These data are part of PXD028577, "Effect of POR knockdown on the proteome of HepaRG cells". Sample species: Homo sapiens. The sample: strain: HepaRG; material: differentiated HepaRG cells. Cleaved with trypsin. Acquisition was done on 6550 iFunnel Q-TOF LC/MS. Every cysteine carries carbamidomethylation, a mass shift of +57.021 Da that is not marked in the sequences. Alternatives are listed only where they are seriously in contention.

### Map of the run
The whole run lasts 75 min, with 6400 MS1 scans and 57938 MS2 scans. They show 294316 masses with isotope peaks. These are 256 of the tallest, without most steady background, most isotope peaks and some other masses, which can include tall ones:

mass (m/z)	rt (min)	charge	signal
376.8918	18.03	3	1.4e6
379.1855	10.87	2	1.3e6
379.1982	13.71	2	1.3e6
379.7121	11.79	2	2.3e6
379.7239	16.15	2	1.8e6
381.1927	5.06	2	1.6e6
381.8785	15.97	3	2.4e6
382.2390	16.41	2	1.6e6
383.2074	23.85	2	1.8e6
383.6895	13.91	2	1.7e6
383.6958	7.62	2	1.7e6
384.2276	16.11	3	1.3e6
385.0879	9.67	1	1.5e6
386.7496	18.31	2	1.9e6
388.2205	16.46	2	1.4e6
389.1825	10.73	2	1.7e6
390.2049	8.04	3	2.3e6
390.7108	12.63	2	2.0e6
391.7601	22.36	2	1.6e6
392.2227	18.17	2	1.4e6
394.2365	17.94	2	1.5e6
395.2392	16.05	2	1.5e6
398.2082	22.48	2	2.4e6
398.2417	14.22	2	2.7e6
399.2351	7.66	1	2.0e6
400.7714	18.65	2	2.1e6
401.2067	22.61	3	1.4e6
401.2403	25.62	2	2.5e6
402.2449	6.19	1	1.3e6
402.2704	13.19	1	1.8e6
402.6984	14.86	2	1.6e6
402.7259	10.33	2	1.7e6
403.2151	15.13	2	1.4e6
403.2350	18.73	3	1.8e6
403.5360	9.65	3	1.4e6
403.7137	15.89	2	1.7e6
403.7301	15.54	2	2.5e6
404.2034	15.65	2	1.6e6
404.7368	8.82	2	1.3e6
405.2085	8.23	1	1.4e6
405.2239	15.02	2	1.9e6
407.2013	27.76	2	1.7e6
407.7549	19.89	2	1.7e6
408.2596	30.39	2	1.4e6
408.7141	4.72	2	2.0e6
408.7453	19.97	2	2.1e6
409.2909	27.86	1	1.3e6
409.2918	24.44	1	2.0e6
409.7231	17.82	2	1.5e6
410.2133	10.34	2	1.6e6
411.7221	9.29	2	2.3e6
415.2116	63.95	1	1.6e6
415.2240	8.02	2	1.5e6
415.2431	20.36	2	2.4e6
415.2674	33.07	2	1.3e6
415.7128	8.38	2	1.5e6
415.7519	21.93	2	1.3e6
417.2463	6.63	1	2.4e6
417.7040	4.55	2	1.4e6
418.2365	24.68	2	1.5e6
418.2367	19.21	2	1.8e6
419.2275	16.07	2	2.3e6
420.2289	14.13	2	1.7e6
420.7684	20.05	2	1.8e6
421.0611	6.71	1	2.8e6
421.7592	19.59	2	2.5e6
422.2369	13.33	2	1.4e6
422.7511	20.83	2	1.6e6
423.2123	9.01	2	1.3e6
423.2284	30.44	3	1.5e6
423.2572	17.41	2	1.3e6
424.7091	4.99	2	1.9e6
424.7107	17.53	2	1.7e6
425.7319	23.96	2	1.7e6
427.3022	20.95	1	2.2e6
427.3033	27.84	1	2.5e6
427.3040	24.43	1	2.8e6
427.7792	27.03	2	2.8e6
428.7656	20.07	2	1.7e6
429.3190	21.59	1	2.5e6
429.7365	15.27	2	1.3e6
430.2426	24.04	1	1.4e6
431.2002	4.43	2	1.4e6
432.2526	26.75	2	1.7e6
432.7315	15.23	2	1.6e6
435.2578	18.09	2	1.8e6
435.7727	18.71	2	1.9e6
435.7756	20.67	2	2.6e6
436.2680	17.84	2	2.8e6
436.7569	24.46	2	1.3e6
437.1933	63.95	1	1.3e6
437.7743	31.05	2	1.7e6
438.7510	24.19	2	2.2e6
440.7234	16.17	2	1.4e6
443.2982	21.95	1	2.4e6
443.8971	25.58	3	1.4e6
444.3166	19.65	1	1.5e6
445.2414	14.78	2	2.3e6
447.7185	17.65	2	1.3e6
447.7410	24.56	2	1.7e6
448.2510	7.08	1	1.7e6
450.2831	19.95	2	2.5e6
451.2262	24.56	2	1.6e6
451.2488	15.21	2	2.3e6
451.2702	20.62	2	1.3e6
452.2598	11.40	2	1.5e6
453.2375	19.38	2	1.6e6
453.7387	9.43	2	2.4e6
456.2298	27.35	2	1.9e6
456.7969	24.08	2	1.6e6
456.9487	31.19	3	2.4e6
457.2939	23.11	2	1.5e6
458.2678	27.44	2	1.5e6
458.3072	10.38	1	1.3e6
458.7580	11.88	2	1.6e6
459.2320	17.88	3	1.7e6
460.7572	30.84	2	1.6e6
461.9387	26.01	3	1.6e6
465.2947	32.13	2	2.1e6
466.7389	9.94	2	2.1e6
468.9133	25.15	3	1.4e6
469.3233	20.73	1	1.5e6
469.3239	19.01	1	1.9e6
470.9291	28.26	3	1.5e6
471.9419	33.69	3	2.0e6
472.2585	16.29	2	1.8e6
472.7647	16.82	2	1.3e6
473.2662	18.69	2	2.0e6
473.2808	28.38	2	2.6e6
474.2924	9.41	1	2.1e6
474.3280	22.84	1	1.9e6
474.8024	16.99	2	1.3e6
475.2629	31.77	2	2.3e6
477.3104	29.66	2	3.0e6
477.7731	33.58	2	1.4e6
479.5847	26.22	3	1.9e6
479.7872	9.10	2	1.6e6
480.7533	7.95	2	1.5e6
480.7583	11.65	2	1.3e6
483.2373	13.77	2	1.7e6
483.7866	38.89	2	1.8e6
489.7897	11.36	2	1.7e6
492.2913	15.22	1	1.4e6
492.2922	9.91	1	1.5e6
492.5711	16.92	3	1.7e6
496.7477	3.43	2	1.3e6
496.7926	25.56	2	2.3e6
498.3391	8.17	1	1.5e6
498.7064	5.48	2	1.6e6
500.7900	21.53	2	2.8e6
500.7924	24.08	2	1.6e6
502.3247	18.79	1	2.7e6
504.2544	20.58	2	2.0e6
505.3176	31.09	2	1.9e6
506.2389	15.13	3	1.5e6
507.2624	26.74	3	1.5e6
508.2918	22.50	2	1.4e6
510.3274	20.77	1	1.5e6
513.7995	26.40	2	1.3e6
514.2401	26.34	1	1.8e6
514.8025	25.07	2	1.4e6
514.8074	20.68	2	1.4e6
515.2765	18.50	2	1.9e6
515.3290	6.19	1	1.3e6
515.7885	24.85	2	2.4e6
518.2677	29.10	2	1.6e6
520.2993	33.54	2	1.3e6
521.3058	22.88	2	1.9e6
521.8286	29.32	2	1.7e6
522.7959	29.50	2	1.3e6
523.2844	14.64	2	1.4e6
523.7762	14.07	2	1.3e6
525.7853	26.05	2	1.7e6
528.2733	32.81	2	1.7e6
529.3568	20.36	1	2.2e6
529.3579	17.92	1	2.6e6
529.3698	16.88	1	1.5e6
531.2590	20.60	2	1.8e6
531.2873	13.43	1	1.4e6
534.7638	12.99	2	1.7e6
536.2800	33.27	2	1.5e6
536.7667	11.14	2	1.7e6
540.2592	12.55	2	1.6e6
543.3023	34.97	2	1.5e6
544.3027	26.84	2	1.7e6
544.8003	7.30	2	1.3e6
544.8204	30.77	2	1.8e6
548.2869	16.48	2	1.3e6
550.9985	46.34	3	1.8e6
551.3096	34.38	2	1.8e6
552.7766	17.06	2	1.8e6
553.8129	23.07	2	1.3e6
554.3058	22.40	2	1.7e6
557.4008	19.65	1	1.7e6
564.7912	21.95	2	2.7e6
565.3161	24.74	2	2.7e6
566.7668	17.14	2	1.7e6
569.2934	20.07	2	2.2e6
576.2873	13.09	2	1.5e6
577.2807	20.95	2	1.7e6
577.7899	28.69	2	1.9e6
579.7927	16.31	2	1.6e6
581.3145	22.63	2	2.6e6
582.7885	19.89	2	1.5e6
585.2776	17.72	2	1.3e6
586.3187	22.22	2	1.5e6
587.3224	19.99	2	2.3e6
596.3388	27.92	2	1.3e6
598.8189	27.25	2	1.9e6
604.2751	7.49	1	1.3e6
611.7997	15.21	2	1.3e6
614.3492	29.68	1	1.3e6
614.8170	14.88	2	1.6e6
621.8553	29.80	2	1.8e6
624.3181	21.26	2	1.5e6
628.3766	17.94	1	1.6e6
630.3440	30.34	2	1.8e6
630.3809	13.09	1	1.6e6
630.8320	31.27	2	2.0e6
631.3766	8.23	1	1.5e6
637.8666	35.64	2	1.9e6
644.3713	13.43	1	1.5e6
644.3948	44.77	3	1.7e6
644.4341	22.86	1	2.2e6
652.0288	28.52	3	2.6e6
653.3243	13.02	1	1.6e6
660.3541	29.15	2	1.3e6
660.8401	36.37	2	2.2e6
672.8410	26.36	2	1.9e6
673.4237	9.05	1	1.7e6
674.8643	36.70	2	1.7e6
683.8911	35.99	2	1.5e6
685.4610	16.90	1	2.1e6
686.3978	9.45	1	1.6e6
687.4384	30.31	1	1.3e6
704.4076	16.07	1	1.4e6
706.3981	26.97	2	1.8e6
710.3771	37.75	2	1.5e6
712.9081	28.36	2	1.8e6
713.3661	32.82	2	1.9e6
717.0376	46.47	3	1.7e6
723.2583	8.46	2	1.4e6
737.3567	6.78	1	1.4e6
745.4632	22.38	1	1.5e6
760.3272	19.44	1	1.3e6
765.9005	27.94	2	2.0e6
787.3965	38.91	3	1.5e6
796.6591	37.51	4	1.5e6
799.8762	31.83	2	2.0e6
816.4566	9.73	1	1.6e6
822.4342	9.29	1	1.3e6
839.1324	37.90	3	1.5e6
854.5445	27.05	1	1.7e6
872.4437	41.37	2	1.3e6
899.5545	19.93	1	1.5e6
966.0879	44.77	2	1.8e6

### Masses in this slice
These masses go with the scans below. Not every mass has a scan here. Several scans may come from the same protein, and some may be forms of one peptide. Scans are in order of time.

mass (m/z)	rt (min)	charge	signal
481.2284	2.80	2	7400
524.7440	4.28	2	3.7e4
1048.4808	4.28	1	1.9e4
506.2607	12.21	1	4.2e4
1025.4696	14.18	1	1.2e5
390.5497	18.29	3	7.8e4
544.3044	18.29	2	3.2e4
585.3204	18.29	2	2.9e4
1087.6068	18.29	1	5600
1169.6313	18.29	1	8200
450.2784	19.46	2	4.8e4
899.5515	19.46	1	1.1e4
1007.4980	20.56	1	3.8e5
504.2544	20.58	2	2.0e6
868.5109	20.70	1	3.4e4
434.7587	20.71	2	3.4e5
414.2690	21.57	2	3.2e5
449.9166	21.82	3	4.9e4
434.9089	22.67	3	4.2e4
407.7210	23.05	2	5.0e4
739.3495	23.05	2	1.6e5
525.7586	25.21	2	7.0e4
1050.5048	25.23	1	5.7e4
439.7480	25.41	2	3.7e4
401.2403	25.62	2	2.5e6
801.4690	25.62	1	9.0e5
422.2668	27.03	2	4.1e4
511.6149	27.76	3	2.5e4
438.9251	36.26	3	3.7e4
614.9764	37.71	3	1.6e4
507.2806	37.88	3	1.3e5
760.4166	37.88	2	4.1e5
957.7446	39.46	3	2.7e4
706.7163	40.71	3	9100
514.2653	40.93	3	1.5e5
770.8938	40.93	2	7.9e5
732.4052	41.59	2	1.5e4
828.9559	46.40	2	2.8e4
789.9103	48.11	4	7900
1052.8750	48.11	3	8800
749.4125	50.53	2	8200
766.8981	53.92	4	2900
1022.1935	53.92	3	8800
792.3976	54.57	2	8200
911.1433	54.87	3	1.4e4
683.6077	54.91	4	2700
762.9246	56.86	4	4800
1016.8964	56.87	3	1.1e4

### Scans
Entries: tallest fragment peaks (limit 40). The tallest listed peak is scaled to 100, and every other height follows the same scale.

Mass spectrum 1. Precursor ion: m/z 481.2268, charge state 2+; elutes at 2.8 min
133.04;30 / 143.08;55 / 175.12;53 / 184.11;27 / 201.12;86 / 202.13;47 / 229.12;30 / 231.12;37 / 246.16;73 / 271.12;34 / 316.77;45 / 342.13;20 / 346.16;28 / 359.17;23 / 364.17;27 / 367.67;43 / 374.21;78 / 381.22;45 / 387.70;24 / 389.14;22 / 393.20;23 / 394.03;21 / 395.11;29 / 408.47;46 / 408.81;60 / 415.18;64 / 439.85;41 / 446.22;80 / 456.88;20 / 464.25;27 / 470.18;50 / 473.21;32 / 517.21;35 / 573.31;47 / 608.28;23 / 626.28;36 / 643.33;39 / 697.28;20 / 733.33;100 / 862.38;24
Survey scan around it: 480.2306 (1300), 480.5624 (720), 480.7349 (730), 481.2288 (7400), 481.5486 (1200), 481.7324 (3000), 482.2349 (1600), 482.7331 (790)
Peak annotations: y1 175.12; y2 246.16; y3 374.21; y5 573.31; y6 733.33; y7 862.38; b2 229.12; b4 517.21; a2 201.12
Matches:
- VECQAQAR (prob. 0.99)

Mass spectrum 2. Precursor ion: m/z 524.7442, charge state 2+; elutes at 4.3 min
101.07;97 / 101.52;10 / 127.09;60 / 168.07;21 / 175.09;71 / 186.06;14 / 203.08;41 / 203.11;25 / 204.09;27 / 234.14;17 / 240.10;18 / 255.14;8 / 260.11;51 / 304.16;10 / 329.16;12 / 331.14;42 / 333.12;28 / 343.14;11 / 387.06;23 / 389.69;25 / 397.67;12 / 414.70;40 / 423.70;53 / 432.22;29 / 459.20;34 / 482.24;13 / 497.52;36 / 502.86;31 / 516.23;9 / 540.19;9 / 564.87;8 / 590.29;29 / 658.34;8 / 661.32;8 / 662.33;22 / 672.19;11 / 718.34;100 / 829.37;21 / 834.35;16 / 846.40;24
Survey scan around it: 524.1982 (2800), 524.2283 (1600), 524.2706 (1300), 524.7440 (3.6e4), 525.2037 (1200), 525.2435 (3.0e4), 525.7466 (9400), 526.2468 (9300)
Peak annotations: y2 304.16; y3 432.22; y5 590.29; y6 661.32; y7 718.34; y8 846.40; y8^2+ 423.70; b2 203.08; b3 331.14; b5 459.20; b6 516.23; y8-NH3 829.37; y8-H2O^2+ 414.70; a2 175.09; internal MQ 260.11; immonium Q 101.07
Matches:
- AMQGAGTQER (prob. 0.99)

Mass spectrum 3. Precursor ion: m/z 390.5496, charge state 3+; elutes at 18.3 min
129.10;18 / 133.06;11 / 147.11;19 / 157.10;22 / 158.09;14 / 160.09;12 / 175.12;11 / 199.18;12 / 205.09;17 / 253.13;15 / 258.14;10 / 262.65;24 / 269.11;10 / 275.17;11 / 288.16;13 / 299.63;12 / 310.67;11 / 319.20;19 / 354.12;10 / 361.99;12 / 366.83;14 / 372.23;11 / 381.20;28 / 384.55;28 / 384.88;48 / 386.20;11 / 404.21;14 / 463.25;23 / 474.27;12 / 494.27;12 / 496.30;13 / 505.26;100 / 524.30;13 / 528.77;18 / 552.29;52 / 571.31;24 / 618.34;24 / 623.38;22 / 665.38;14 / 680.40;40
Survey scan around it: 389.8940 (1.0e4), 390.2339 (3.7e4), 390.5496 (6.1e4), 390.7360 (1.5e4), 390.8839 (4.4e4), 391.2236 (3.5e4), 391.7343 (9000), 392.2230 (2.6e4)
Peak annotations: y1 147.11; y2 275.17; y3 404.21; y4 505.26; y4^2+ 253.13; y5 618.34; y8^2+ 463.25; y9^2+ 528.77; b5 552.29; b6 665.38; y1-H2O 129.10; y2-NH3 258.14; y3-H2O 386.20; a5 524.30; precursor-H2O^3+ 384.55; precursor-NH3^3+ 384.88
Matches:
- LMHGILTEQK (prob. 0.99)

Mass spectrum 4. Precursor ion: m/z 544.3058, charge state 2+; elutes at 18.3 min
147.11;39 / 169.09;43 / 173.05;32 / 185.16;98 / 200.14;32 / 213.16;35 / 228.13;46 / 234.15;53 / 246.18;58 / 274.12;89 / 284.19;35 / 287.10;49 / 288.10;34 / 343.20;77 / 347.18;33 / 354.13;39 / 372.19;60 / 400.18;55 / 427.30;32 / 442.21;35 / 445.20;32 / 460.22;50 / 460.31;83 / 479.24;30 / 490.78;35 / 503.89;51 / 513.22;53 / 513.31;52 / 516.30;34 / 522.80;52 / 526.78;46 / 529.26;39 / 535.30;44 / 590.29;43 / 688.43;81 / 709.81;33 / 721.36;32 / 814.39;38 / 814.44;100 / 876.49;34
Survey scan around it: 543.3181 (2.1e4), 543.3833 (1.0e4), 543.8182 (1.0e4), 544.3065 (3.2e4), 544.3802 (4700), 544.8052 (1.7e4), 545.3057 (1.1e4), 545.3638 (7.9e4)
Peak annotations: y1 147.11; y2 246.18; y4 460.31; y6 688.43; b2 173.05; b3 287.10; b4 400.18; precursor-H2O^2+ 535.30
Matches:
- GDNLGK[Carbamyl]TIVK (prob. 0.90)

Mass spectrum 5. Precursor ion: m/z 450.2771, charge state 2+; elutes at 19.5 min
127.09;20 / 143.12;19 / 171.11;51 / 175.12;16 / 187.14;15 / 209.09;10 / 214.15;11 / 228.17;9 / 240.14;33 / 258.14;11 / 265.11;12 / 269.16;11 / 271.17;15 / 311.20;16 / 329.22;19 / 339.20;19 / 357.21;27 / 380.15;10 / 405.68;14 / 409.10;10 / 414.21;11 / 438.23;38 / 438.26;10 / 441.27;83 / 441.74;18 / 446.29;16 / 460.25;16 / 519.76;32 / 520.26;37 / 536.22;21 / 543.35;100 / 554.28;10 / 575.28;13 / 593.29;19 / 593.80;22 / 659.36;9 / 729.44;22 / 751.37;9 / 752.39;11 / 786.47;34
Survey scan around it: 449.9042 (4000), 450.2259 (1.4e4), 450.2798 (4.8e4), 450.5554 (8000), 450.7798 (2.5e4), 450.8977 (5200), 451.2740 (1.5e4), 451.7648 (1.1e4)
Peak annotations: y4 446.29; y5 543.35; y7 729.44; y8 786.47; b2 171.11; b3 258.14; b4 357.21; y2-H2O 228.17; y3-H2O 329.22; b3-H2O 240.14; b4-H2O 339.20; a2 143.12; precursor-H2O^2+ 441.27
Matches:
- LGSVPVTVK (prob. 0.90)

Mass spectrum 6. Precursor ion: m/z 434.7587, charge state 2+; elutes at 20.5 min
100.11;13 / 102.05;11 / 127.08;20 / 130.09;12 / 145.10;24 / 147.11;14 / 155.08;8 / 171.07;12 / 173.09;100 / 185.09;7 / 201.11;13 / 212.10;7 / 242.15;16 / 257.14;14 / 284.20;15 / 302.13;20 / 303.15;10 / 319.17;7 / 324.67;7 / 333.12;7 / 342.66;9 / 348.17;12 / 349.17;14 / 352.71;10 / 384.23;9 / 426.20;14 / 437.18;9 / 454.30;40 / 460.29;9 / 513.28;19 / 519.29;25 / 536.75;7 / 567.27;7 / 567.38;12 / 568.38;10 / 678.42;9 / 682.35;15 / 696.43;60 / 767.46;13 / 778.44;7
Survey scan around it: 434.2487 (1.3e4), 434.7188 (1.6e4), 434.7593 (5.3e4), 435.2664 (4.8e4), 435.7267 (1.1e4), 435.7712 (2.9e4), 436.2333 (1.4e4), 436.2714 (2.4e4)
Peak annotations: y1 147.11; y4 454.30; y5 567.38; y5^2+ 284.20; y6 696.43; y7 767.46; y7^2+ 384.23; b2 173.09; b3 302.13; y1-NH3 130.09; y6-H2O 678.42; b2-H2O 155.08; a2 145.10; immonium E 102.05
Matches:
- TAELPPLK (prob. 0.99)

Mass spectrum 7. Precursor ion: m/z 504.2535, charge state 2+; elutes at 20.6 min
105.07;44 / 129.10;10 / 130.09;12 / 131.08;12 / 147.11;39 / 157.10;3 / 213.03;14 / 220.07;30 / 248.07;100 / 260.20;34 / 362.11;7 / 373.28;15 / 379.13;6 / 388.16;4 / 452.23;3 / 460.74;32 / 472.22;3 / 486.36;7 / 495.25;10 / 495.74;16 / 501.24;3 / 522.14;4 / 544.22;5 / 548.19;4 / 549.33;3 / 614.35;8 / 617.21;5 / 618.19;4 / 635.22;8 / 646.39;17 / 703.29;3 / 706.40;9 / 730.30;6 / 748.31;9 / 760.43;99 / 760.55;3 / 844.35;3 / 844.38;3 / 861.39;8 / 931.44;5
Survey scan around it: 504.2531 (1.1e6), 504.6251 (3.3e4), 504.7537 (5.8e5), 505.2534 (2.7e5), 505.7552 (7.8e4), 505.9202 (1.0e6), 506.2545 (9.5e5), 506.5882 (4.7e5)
Peak annotations: y1 147.11; y2 260.20; y3 373.28; y4 486.36; y5 646.39; y6 760.43; y7^2+ 460.74; b2 248.07; b3 362.11; b4 522.14; b5 635.22; b6 748.31; b7 861.39; y1-H2O 129.10; y1-NH3 130.09; y7-NH3^2+ 452.23; b5-H2O 617.21; b5-NH3 618.19; b6-H2O 730.30; a2 220.07; precursor-H2O^2+ 495.25; precursor-NH3^2+ 495.74; internal NCL 388.16; internal NCLL 501.24; internal CNCL 548.19
Matches:
- SCNCLLLK (prob. 0.99)

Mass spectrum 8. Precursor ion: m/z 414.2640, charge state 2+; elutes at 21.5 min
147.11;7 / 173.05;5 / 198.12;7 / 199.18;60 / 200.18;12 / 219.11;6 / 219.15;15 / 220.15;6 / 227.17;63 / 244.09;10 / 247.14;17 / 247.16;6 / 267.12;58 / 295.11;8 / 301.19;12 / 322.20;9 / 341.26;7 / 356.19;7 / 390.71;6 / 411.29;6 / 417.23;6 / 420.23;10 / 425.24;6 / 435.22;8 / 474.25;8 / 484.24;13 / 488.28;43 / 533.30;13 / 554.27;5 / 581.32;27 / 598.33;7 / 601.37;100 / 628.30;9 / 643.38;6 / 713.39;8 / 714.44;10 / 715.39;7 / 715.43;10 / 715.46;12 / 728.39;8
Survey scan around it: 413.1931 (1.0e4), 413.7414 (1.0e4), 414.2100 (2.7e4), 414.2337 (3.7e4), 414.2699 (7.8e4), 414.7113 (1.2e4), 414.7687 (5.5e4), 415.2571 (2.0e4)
Peak annotations: -
Matches: unassigned

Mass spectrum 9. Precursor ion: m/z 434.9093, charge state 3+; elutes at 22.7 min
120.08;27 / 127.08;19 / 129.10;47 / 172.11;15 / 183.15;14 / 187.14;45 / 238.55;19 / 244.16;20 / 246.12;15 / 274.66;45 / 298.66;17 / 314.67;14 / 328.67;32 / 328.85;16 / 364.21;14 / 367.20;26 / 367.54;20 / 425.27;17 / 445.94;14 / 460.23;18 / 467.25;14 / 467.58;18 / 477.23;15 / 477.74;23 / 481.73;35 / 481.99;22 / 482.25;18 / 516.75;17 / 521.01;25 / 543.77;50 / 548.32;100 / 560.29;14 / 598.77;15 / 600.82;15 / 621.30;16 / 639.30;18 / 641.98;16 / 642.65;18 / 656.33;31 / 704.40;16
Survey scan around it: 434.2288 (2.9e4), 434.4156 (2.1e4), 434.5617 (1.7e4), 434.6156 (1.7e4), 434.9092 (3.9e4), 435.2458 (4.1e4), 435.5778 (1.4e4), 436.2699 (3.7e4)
Peak annotations: -
Matches: no confident match

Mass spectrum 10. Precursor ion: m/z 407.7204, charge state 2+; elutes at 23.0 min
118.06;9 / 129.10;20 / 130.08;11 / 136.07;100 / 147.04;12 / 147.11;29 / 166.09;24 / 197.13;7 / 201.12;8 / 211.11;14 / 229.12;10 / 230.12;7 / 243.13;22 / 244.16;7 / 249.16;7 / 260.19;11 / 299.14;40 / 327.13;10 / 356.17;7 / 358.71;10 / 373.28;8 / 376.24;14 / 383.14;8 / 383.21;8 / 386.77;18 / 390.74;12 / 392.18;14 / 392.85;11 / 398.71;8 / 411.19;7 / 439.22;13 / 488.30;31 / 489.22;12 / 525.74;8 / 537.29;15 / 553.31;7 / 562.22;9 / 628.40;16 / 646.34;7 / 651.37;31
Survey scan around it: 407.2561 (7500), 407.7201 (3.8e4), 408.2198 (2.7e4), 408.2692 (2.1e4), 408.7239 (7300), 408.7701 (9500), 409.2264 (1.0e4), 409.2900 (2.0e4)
Peak annotations: y1 147.11; y2 260.19; y3 373.28; y4 488.30; y1-H2O 129.10; y1-NH3 130.08; a3 299.14; precursor-H2O^2+ 398.71
Matches:
- DNPDILK (prob. 0.98)

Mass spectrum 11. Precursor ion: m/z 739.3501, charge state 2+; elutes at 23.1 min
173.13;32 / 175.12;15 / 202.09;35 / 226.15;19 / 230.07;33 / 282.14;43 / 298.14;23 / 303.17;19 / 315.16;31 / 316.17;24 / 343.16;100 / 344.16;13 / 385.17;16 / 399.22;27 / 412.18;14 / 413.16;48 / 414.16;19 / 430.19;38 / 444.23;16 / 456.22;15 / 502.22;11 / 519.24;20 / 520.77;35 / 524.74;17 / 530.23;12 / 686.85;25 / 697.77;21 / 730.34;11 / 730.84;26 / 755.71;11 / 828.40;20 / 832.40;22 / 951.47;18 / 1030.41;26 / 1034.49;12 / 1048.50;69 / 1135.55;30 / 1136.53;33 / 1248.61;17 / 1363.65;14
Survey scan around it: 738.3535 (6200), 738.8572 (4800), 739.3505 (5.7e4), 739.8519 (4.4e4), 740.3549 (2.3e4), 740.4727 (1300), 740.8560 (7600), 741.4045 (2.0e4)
Peak annotations: y1 175.12; y3 303.17; y5 519.24; y9 951.47; y10 1048.50; y11 1135.55; y12 1248.61; y13 1363.65; b2 230.07; b3 343.16; b4 430.19; b8 828.40; y5-NH3 502.22; y8-H2O 832.40; b4-H2O 412.18; b4-NH3 413.16; a2 202.09; a3 315.16; precursor-H2O^2+ 730.34; precursor-NH3^2+ 730.84
Matches:
- NDLSPTTVMSEGAR (prob. 0.99)

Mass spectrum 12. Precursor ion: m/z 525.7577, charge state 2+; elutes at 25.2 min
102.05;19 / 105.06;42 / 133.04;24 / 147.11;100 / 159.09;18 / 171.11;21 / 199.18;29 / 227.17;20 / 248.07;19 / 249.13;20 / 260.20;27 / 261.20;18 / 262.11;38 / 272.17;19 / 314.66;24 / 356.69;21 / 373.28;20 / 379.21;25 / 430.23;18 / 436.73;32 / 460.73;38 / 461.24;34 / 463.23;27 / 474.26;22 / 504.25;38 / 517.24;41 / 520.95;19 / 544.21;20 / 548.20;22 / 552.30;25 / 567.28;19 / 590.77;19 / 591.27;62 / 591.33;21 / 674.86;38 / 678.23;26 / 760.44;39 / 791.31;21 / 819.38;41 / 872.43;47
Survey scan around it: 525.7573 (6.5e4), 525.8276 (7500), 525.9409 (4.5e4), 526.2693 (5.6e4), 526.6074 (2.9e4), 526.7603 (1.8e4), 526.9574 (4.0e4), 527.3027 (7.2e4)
Against scan 7, the neutral mass is about 43.01 Da heavier. Recurring here: that scan's y1, y2, y3, y6 and y7^2+. Moved by the same mass: that scan's b5 to 678.23, b6 to 791.31.
Peak annotations: y1 147.11; y2 260.20; y3 373.28; y6 760.44; y7^2+ 460.73; b5 678.23; b6 791.31; precursor-NH3^2+ 517.24; immonium C(cam) 133.04
Matches:
- [Carbamyl]-SCNCLLLK (prob. 0.90)

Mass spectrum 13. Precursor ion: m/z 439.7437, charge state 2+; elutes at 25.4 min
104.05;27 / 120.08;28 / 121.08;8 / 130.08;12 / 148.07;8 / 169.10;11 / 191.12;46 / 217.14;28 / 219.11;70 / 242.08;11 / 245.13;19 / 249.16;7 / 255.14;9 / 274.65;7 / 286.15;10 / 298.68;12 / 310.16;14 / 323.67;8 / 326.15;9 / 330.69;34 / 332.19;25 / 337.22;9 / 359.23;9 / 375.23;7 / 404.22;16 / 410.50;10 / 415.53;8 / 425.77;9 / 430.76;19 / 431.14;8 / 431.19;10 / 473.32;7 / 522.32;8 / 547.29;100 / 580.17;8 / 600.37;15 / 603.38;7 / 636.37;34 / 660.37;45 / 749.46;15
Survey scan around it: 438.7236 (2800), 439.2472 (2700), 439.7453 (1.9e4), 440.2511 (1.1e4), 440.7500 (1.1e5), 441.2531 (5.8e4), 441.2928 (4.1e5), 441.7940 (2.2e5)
Peak annotations: y5 547.29; y6 660.37; y6^2+ 330.69; y7^2+ 404.22; b2 219.11; b3 332.19; y1-NH3 130.08; a2 191.12; internal PA 169.10; immonium M 104.05; immonium F 120.08
Matches:
- AFLPAMTK (prob. 0.85)

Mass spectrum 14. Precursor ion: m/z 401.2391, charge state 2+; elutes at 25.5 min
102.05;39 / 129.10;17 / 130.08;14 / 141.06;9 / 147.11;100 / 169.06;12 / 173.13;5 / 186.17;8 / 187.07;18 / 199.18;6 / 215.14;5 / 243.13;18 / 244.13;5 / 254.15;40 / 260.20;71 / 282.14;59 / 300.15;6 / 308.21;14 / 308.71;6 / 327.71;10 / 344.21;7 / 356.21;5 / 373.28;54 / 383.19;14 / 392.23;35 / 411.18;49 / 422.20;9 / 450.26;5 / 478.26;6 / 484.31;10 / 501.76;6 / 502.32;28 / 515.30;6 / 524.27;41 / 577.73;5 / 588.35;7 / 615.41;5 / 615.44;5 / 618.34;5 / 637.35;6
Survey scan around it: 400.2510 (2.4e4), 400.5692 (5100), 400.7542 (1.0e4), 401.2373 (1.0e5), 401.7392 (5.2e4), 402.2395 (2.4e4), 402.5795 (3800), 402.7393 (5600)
Peak annotations: y1 147.11; y2 260.20; y3 373.28; y4 502.32; y5 615.41; y5^2+ 308.21; b2 187.07; b3 300.15; y1-H2O 129.10; y1-NH3 130.08; y4-H2O 484.31; y6-H2O^2+ 327.71; b2-H2O 169.06; b3-H2O 282.14; b4-H2O 411.18; b5-H2O 524.27; b6-H2O 637.35; a1 102.05; precursor-H2O^2+ 392.23; internal LE-CO 215.14; internal LE 243.13
Matches:
- EGLELLK (prob. 0.95)

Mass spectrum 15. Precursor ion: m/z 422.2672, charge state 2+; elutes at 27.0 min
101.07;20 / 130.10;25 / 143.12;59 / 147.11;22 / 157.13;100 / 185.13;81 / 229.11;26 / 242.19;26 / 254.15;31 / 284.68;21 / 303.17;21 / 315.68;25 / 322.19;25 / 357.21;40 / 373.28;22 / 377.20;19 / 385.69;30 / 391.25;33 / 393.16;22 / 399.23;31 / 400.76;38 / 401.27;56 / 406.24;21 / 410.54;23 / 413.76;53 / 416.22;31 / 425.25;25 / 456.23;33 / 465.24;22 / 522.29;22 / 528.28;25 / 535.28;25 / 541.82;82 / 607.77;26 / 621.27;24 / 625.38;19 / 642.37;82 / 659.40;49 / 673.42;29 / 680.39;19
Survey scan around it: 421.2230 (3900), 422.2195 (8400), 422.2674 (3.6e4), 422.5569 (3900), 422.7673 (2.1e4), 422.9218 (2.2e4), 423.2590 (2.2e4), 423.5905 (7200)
Peak annotations: y1 147.11; y3 373.28; y5 659.40; b2 185.13; y5-NH3 642.37; b6-NH3 680.39; a2 157.13; precursor-NH3^2+ 413.76
Matches:
- ALK[Carbamyl]DLLK (prob. 0.85)

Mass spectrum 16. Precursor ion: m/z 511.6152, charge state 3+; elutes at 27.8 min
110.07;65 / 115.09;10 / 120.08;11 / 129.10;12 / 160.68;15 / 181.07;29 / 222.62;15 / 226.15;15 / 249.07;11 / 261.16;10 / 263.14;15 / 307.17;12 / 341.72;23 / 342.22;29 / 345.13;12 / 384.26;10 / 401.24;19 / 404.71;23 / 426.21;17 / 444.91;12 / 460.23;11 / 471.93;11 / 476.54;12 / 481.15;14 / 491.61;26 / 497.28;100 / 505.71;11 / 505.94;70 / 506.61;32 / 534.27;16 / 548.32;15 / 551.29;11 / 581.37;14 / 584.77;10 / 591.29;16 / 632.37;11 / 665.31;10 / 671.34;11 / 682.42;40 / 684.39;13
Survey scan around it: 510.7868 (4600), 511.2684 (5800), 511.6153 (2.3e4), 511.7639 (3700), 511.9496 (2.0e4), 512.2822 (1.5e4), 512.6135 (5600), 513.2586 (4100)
Peak annotations: -
Matches: unassigned

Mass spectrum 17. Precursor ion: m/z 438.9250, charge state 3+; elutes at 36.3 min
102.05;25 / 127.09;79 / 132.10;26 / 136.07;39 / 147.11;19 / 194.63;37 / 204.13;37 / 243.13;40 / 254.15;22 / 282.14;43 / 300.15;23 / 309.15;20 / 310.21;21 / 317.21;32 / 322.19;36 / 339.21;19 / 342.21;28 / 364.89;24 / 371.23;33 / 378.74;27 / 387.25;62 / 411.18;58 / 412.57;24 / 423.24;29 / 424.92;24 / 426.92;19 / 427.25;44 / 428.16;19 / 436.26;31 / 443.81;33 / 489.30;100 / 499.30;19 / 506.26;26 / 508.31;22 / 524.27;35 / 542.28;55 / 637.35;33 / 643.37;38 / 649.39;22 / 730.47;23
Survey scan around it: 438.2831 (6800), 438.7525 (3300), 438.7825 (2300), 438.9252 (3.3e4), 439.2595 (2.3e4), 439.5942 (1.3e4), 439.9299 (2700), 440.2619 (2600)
Peak annotations: y1 147.11; y2 204.13; y3 317.21; y4^2+ 194.63; y5 489.30; y7^2+ 387.25; y9^2+ 508.31; b3 300.15; b5 542.28; y4-NH3 371.23; y6-NH3 643.37; y6-NH3^2+ 322.19; y9-H2O^2+ 499.30; b3-H2O 282.14; b4-H2O 411.18; b5-H2O 524.27; b6-H2O 637.35; internal LE 243.13
Matches:
- EGLELLK[Carbamyl]TAIGK (prob. 0.90)

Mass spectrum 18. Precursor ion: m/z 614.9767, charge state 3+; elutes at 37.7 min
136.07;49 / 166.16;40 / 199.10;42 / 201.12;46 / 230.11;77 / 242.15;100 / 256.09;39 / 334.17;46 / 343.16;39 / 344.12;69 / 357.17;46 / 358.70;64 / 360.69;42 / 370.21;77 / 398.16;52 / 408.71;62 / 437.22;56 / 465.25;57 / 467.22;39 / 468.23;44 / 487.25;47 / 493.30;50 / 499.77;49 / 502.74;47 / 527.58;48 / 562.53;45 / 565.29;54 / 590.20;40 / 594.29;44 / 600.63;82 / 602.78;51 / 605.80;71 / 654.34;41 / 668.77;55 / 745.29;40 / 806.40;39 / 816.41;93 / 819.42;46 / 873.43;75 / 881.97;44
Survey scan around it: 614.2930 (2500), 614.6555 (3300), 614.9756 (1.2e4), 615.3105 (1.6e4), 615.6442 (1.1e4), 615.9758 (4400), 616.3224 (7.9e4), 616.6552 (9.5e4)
Peak annotations: y4 565.29; y7 816.41; y7^2+ 408.71; y8 873.43; y8^2+ 437.22
Matches:
- [Acetyl]-TTQQIDLQGPGPWGFR (prob. 0.60)

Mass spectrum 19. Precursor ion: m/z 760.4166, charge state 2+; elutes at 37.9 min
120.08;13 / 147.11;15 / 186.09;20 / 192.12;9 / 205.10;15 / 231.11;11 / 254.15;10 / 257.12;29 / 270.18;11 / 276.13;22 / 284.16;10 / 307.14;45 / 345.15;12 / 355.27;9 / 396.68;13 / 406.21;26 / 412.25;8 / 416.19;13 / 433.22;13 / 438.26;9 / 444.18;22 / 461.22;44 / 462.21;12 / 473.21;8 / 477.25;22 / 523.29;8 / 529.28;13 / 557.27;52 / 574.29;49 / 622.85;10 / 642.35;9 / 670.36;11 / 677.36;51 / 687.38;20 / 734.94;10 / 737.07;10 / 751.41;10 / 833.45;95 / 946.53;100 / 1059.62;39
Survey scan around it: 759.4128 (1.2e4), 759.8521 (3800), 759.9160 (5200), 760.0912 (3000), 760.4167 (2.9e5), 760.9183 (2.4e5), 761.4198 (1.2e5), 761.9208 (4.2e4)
Peak annotations: y1 147.11; y2 307.14; y3 406.21; y4 477.25; y6 677.36; y8 833.45; y9 946.53; y10 1059.62; y12^2+ 622.85; b2 205.10; b3 276.13; b5 461.22; b6 574.29; b7 687.38; b5-NH3 444.18; b6-NH3 557.27; b7-NH3 670.36; a5 433.22; precursor-H2O^2+ 751.41; internal AN 186.09; internal ANA 257.12; internal NAIL 412.25; immonium F 120.08
Matches:
- FGANAILGVSLAVCK (prob. 0.99)

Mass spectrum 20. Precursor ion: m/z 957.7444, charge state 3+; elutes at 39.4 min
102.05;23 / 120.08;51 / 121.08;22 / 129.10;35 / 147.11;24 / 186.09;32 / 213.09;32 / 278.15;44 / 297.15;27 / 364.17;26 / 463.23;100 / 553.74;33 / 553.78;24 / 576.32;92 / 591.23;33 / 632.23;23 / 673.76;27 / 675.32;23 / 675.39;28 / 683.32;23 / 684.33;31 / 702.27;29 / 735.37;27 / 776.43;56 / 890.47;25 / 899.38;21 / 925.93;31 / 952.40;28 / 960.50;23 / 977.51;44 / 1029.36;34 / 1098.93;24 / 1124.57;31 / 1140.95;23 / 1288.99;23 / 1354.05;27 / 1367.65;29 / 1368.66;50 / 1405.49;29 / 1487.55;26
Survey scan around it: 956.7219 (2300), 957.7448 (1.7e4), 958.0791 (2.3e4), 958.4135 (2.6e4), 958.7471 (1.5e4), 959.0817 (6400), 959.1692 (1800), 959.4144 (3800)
Peak annotations: y1 147.11; y2 278.15; y4 463.23; y5 576.32; y6 675.39; y7 776.43; y8 890.47; y9 977.51; y10 1124.57; y13 1367.65; y13^2+ 684.33; b6 591.23; b9 1029.36; b12 1405.49; y1-H2O 129.10; y10-H2O^2+ 553.78; y13-H2O^2+ 675.32; b13-NH3 1487.55; internal GQ 186.09; internal PD 213.09; immonium F 120.08
Matches:
- ASPDGYDCYFDNVGGEFSNTVIGQMK (prob. 0.99)

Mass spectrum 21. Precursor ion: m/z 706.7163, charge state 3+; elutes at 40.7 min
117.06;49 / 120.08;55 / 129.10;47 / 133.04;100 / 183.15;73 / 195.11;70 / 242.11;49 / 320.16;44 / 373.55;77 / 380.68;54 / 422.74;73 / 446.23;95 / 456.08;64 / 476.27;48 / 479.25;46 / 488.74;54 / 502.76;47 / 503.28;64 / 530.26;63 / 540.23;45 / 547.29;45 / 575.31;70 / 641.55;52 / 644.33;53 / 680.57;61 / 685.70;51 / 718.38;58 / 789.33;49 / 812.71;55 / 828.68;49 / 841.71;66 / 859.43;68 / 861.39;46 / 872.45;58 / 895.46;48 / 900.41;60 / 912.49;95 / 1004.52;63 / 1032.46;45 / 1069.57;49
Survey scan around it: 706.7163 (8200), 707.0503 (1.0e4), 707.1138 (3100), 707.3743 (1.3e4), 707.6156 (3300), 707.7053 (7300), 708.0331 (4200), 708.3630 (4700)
Peak annotations: -
Matches: unassigned

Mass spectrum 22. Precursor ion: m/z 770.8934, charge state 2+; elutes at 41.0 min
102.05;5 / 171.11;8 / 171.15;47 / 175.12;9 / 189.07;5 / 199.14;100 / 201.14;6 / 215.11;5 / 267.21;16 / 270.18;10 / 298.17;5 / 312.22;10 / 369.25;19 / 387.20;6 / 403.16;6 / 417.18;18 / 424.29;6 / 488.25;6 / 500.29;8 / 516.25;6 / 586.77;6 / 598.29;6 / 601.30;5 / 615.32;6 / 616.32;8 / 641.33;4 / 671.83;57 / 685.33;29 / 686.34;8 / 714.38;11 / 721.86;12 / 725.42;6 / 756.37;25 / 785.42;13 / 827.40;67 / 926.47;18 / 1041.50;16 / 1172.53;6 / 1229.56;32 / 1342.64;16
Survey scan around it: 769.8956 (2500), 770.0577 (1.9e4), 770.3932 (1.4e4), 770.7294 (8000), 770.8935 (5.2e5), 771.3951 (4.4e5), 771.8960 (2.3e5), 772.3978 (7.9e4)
Peak annotations: y1 175.12; y4 598.29; y5 685.33; y6 756.37; y7 827.40; y8 926.47; y9 1041.50; y10 1172.53; y10^2+ 586.77; y11 1229.56; y12 1342.64; y12^2+ 671.83; b2 199.14; b3 312.22; b4 369.25; b5 500.29; b6 615.32; b7 714.38; b8 785.42; a2 171.15; internal IG 171.11; internal GM 189.07; internal VIG 270.18; internal GMDV 403.16; internal IGMD 417.18
Matches:
- VVIGMDVAASEFFR (prob. 0.99)

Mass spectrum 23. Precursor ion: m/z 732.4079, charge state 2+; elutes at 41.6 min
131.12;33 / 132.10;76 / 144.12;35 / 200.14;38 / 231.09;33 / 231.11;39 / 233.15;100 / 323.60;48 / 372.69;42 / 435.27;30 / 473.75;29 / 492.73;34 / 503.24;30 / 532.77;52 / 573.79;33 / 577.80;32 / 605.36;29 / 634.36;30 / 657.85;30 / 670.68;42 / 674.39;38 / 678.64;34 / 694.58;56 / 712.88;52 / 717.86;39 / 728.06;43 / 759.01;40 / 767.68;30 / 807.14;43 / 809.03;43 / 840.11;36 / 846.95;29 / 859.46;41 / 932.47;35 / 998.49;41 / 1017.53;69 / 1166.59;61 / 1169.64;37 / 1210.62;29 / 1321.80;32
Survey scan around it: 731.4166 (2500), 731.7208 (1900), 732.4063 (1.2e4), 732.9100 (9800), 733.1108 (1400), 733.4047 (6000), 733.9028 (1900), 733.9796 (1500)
Peak annotations: y1 132.10; y2 233.15; y6 605.36; y12 1166.59; b7 674.39; b9 859.46; b11 1017.53
Matches:
- IAIFGATGQTGLTTL (prob. 0.80)

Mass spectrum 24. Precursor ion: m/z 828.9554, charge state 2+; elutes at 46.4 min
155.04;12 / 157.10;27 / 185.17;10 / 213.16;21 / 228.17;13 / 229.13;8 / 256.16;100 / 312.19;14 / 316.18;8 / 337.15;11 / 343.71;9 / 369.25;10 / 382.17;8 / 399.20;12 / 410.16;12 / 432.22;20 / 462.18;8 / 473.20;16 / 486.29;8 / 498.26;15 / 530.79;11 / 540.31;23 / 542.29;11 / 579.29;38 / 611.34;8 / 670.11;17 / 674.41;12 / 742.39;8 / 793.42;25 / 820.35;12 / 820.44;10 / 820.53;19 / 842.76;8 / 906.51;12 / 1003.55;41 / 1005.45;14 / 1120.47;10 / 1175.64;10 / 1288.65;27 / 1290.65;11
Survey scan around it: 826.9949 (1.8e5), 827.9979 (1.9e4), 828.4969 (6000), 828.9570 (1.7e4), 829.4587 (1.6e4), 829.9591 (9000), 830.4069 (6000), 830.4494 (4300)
Peak annotations: y9 906.51; y10 1003.55; b2 157.10; y11-NH3^2+ 542.29; y15-NH3^2+ 742.39; precursor-NH3^2+ 820.44
Matches:
- GVLMVGPPGTGKTMLAK (prob. 0.45)
- VEELARSLRADIER (prob. 0.10)
Different peptides fit this precursor.

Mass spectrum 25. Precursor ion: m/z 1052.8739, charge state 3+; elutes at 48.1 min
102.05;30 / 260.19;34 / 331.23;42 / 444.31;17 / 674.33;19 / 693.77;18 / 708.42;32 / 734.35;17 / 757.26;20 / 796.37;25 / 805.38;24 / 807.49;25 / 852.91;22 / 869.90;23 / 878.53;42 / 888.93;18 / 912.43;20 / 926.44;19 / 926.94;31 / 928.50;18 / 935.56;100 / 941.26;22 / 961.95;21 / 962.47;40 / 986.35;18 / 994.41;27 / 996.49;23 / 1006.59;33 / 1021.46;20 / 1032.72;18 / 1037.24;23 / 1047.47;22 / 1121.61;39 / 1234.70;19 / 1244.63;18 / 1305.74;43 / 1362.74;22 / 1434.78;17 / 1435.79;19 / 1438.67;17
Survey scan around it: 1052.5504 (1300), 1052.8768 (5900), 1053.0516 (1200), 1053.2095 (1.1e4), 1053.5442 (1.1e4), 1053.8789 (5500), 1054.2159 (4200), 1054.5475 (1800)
Peak annotations: y2 260.19; y3 331.23; y4 444.31; y6 708.42; y7 807.49; y8 878.53; y9 935.56; y10 1006.59; y11 1121.61; y12 1234.70; y13 1305.74; y14 1434.78; b14^2+ 805.38; b16^2+ 926.44; b17^2+ 961.95; b14-H2O^2+ 796.37; b15-H2O^2+ 852.91; b16^2+ 13C 926.94; y14 13C 1435.79
Matches:
- LADLMEQHQEELATIEALDAGAVYTLALK (prob. 0.90)

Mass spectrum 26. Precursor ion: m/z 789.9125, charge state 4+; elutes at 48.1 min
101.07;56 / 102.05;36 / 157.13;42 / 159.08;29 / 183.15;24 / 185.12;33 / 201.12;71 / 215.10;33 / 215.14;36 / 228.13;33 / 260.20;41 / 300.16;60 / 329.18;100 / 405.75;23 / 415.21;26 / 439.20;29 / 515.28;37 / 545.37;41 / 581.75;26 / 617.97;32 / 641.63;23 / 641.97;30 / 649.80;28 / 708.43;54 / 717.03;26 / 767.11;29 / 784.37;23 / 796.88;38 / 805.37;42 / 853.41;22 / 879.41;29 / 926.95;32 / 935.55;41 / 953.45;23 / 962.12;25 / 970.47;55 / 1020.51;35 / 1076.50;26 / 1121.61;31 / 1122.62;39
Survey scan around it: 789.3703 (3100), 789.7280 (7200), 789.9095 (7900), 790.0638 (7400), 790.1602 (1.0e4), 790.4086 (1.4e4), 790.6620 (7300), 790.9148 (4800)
Same neutral mass as scan 25, at another charge and at about the same time. Recurring here: that scan's b14^2+, y2, y6, y9 and y11.
Peak annotations: y2 260.20; y5 545.37; y6 708.43; y9 935.55; y11 1121.61; b3 300.16; b14^2+ 805.37; b15-NH3^2+ 853.41; b17-NH3^2+ 953.45; a2 157.13; internal GAV 228.13; immonium Q 101.07; immonium E 102.05; y11 13C 1122.62
Matches:
- LADLMEQHQEELATIEALDAGAVYTLALK (prob. 0.90)

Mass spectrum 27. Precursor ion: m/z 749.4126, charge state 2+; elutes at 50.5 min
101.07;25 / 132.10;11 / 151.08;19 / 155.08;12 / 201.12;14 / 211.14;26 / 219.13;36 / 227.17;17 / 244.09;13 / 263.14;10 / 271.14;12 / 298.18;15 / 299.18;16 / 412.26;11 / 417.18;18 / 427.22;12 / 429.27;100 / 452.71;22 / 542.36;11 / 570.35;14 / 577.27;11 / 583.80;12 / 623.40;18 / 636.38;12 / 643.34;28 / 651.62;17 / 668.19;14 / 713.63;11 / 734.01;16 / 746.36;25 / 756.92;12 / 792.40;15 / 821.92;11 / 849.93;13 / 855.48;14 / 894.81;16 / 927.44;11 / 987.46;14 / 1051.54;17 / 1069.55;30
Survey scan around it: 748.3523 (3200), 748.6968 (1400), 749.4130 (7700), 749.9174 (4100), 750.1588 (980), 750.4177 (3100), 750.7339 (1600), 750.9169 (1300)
Peak annotations: y1 132.10; y2 219.13; y4 429.27; y5 542.36; y8 855.48; b2 227.17; b5 643.34; b9 1069.55; y2-H2O 201.12; b9-H2O 1051.54; internal PLS 298.18; internal TEW 417.18; internal PDTI 427.22
Matches:
- LLTEWPDTIPLSL (prob. 0.99)

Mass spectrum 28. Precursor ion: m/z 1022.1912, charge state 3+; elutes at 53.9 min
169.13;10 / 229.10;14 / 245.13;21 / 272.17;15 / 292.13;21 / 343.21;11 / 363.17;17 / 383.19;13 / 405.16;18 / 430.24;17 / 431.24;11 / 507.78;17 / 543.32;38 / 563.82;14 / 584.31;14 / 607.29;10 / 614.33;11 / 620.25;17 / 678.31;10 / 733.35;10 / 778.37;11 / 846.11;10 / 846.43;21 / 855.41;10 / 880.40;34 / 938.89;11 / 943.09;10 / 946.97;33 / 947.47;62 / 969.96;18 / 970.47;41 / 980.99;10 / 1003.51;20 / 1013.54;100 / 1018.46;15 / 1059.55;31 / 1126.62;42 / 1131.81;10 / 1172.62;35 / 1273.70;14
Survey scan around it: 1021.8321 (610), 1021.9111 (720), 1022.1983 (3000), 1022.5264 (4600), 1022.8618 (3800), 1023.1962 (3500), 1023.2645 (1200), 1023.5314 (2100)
Peak annotations: y2 272.17; y3 343.21; y4 430.24; y5 543.32; y9 1013.54; y10 1126.62; y10^2+ 563.82; y11 1273.70; y16^2+ 946.97; y17^2+ 1003.51; b2 292.13; b3 363.17; b7 733.35; b8 846.43; b10 1059.55; b11 1172.62; internal PM 229.10; internal PF 245.13; internal PFC 405.16; internal PFCSQ 620.25; y16^2+ 13C 947.47
Matches:
- YQALGAELNVLPFCSQFIPMEIISAPR (prob. 0.99)

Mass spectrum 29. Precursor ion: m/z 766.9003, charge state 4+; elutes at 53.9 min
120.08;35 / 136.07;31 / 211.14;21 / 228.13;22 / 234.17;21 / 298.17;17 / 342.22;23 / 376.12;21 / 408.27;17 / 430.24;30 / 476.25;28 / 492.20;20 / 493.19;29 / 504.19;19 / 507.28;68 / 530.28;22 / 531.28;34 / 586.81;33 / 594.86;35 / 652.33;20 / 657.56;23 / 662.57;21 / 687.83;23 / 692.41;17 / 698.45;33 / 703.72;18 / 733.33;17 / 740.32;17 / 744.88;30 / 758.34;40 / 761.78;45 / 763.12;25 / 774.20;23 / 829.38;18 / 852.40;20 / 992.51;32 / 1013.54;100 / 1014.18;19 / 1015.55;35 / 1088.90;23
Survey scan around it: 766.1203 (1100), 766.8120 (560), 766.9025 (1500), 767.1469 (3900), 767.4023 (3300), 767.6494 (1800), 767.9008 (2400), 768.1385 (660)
Peak annotations: y4 430.24; y9 1013.54; y9^2+ 507.28; b4 476.25; immonium F 120.08
Matches:
- YQALGAELNVLPFCSQFIPMEIISAPR (prob. 0.60)

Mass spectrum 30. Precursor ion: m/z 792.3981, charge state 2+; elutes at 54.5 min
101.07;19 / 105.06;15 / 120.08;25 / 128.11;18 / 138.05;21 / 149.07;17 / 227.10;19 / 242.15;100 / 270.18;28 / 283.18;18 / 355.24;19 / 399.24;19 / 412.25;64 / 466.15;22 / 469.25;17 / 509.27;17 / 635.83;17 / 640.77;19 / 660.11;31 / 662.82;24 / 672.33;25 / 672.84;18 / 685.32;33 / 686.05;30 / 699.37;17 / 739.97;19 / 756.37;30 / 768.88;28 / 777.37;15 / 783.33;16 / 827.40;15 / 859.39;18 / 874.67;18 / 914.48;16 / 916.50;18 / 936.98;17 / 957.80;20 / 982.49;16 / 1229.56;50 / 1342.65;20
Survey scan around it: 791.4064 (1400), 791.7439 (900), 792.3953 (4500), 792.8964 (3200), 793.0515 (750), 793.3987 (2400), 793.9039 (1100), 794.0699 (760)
Against scan 22, this peptide measures about 43.01 Da heavier. The peaks in common include scan 22's y5, y6, y7, y11 and y12. Shifted by that mass: that scan's b2 to 242.15, b3 to 355.24, b4 to 412.25.
Peak annotations: y3 469.25; y5 685.32; y6 756.37; y7 827.40; y11 1229.56; y12 1342.65; b2 242.15; b3 355.24; b4 412.25; y12-H2O^2+ 662.82; immonium F 120.08
Matches:
- [Carbamyl]-VVIGMDVAASEFFR (prob. 0.90)

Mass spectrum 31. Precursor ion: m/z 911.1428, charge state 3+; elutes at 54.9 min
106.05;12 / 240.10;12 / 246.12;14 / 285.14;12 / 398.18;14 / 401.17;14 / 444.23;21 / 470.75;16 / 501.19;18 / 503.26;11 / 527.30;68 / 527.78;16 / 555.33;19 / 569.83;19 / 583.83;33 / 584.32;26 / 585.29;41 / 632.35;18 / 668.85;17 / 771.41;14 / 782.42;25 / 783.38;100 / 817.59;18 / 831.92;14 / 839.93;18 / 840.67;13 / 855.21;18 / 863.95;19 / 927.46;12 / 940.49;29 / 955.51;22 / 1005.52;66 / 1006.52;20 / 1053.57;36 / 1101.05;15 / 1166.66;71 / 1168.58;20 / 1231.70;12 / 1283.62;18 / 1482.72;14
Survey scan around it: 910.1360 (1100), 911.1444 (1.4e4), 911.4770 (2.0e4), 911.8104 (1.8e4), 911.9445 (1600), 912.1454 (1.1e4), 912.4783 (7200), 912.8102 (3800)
Peak annotations: y8 1005.52; y8^2+ 503.26; y9 1168.58; y12^2+ 783.38; y13^2+ 839.93; b9 940.49; b9^2+ 470.75; b10 1053.57; b10^2+ 527.30; b11 1166.66; b11^2+ 583.83; b12^2+ 632.35; b14^2+ 782.42; b15^2+ 863.95; internal PWN 398.18
Matches:
- KEPVGVCGIIIPWNYPLMMLSWK (prob. 0.90)

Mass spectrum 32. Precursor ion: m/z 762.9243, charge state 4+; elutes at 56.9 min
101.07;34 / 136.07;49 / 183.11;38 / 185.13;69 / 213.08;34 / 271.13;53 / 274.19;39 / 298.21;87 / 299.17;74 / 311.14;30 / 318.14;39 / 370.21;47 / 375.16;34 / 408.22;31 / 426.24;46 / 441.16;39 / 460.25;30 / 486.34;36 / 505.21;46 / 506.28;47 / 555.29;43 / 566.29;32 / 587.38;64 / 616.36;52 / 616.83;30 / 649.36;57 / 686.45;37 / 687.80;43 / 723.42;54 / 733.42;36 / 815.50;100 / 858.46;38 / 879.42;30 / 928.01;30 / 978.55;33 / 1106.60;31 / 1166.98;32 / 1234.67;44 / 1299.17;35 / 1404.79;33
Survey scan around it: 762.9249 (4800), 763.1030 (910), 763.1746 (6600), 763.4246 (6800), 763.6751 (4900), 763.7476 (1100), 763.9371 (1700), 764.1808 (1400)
Peak annotations: y2 274.19; y4 486.34; y5 587.38; y6 686.45; y7 815.50; y8 978.55; y10 1106.60; y11 1234.67; y13 1404.79; b2 185.13; b3 298.21; internal QAV 299.17; internal AQAV 370.21; immonium Q 101.07; immonium Y 136.07
Matches:
- IAIFGATGQTGLTTLAQAVQAGYEVTVLVR (prob. 0.90)

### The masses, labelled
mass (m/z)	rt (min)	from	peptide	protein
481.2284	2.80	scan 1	VECQAQAR	SP100
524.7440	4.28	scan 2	AMQGAGTQER	ANXA7
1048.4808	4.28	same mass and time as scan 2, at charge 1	AMQGAGTQER	ANXA7
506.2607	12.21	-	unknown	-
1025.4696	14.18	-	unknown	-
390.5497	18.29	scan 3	LMHGILTEQK	HSD17B11
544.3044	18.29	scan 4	GDNLGK[Carbamyl]TIVK	PTGR1
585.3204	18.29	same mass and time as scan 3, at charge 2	LMHGILTEQK	HSD17B11
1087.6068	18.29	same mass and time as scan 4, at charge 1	GDNLGK[Carbamyl]TIVK	PTGR1
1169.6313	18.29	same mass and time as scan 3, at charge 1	LMHGILTEQK	HSD17B11
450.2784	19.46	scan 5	LGSVPVTVK	TCAF1
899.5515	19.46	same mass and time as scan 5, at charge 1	LGSVPVTVK	TCAF1
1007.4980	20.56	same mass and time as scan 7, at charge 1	SCNCLLLK	ENO1
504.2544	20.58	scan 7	SCNCLLLK	ENO1
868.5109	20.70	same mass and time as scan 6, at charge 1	TAELPPLK	PTGR1
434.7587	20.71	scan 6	TAELPPLK	PTGR1
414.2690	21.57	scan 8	unknown	-
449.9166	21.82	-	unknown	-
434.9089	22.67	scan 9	unknown	-
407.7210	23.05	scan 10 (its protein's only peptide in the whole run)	DNPDILK	EGFLAM (rests on one peptide)
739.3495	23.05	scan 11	NDLSPTTVMSEGAR	BLVRB
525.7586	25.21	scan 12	[Carbamyl]-SCNCLLLK	ENO1
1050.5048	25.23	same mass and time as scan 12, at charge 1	[Carbamyl]-SCNCLLLK	ENO1
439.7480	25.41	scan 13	AFLPAMTK	HSD17B11
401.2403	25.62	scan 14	EGLELLK	ENO1 (or a close relative)
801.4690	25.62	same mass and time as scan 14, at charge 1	EGLELLK	ENO1 (or a close relative)
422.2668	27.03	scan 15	ALK[Carbamyl]DLLK	PTGR1 (or a close relative)
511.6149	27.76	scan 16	unknown	-
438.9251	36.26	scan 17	EGLELLK[Carbamyl]TAIGK	ENO1
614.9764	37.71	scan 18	[Acetyl]-TTQQIDLQGPGPWGFR (uncertain)	PDLIM1, if the peptide is right
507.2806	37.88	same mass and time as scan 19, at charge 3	FGANAILGVSLAVCK	ENO1 (or a close relative)
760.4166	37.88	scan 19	FGANAILGVSLAVCK	ENO1 (or a close relative)
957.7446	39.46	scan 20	ASPDGYDCYFDNVGGEFSNTVIGQMK	PTGR1
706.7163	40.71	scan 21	unknown	-
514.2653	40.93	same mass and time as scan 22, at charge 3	VVIGMDVAASEFFR	ENO1
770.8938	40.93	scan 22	VVIGMDVAASEFFR	ENO1
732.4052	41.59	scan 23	IAIFGATGQTGLTTL (uncertain)	BLVRB, if the peptide is right
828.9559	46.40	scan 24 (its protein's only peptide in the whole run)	GVLMVGPPGTGKTMLAK (only a guess)	KATNAL1, if the peptide is right (rests on one peptide)
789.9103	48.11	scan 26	LADLMEQHQEELATIEALDAGAVYTLALK	ALDH1L1
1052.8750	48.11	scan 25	LADLMEQHQEELATIEALDAGAVYTLALK	ALDH1L1
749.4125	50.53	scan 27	LLTEWPDTIPLSL	PTGR1
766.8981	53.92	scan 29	YQALGAELNVLPFCSQFIPMEIISAPR (uncertain)	ALDH1L1, if the peptide is right
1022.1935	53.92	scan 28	YQALGAELNVLPFCSQFIPMEIISAPR	ALDH1L1
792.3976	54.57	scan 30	[Carbamyl]-VVIGMDVAASEFFR	ENO1
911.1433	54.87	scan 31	KEPVGVCGIIIPWNYPLMMLSWK	ALDH1L1
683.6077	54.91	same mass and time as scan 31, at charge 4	KEPVGVCGIIIPWNYPLMMLSWK	ALDH1L1
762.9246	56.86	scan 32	IAIFGATGQTGLTTLAQAVQAGYEVTVLVR	BLVRB
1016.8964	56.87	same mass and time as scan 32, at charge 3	IAIFGATGQTGLTTLAQAVQAGYEVTVLVR	BLVRB

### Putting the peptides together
- Scans 3 and 13: 2 peptides of Estradiol 17-beta-dehydrogenase 11 (HSD17B11, Q8NBQ5). These scans cover residues 154-161 and 246-255 of its 300 residues.
- Scans 4, 6, 15, 20 and 27: 5 peptides of Prostaglandin reductase 1 (PTGR1, Q14914). These scans cover residues 26-33, 105-117, 206-231, 283-289 and 319-328 of its 329 residues. 1 of the peptides could also come from a close relative.
- Scans 7, 12, 14, 17, 19, 22 and 30: 5 peptides of Alpha-enolase (ENO1, P06733). These scans cover residues 106-120, 222-233, 240-253 and 336-343 of its 434 residues. 2 of the peptides could also come from a close relative.
- Scans 11 and 32: 2 peptides of Flavin reductase (NADPH) (BLVRB, P30043). These scans cover residues 6-35 and 79-92 of its 206 residues. Scan 23 may belong here too.
- Scans 25, 26, 28 and 31: 3 peptides of Cytosolic 10-formyltetrahydrofolate dehydrogenase (ALDH1L1, O75891). These scans cover residues 73-99, 492-520 and 561-583 of its 902 residues. Scan 29 may belong here too.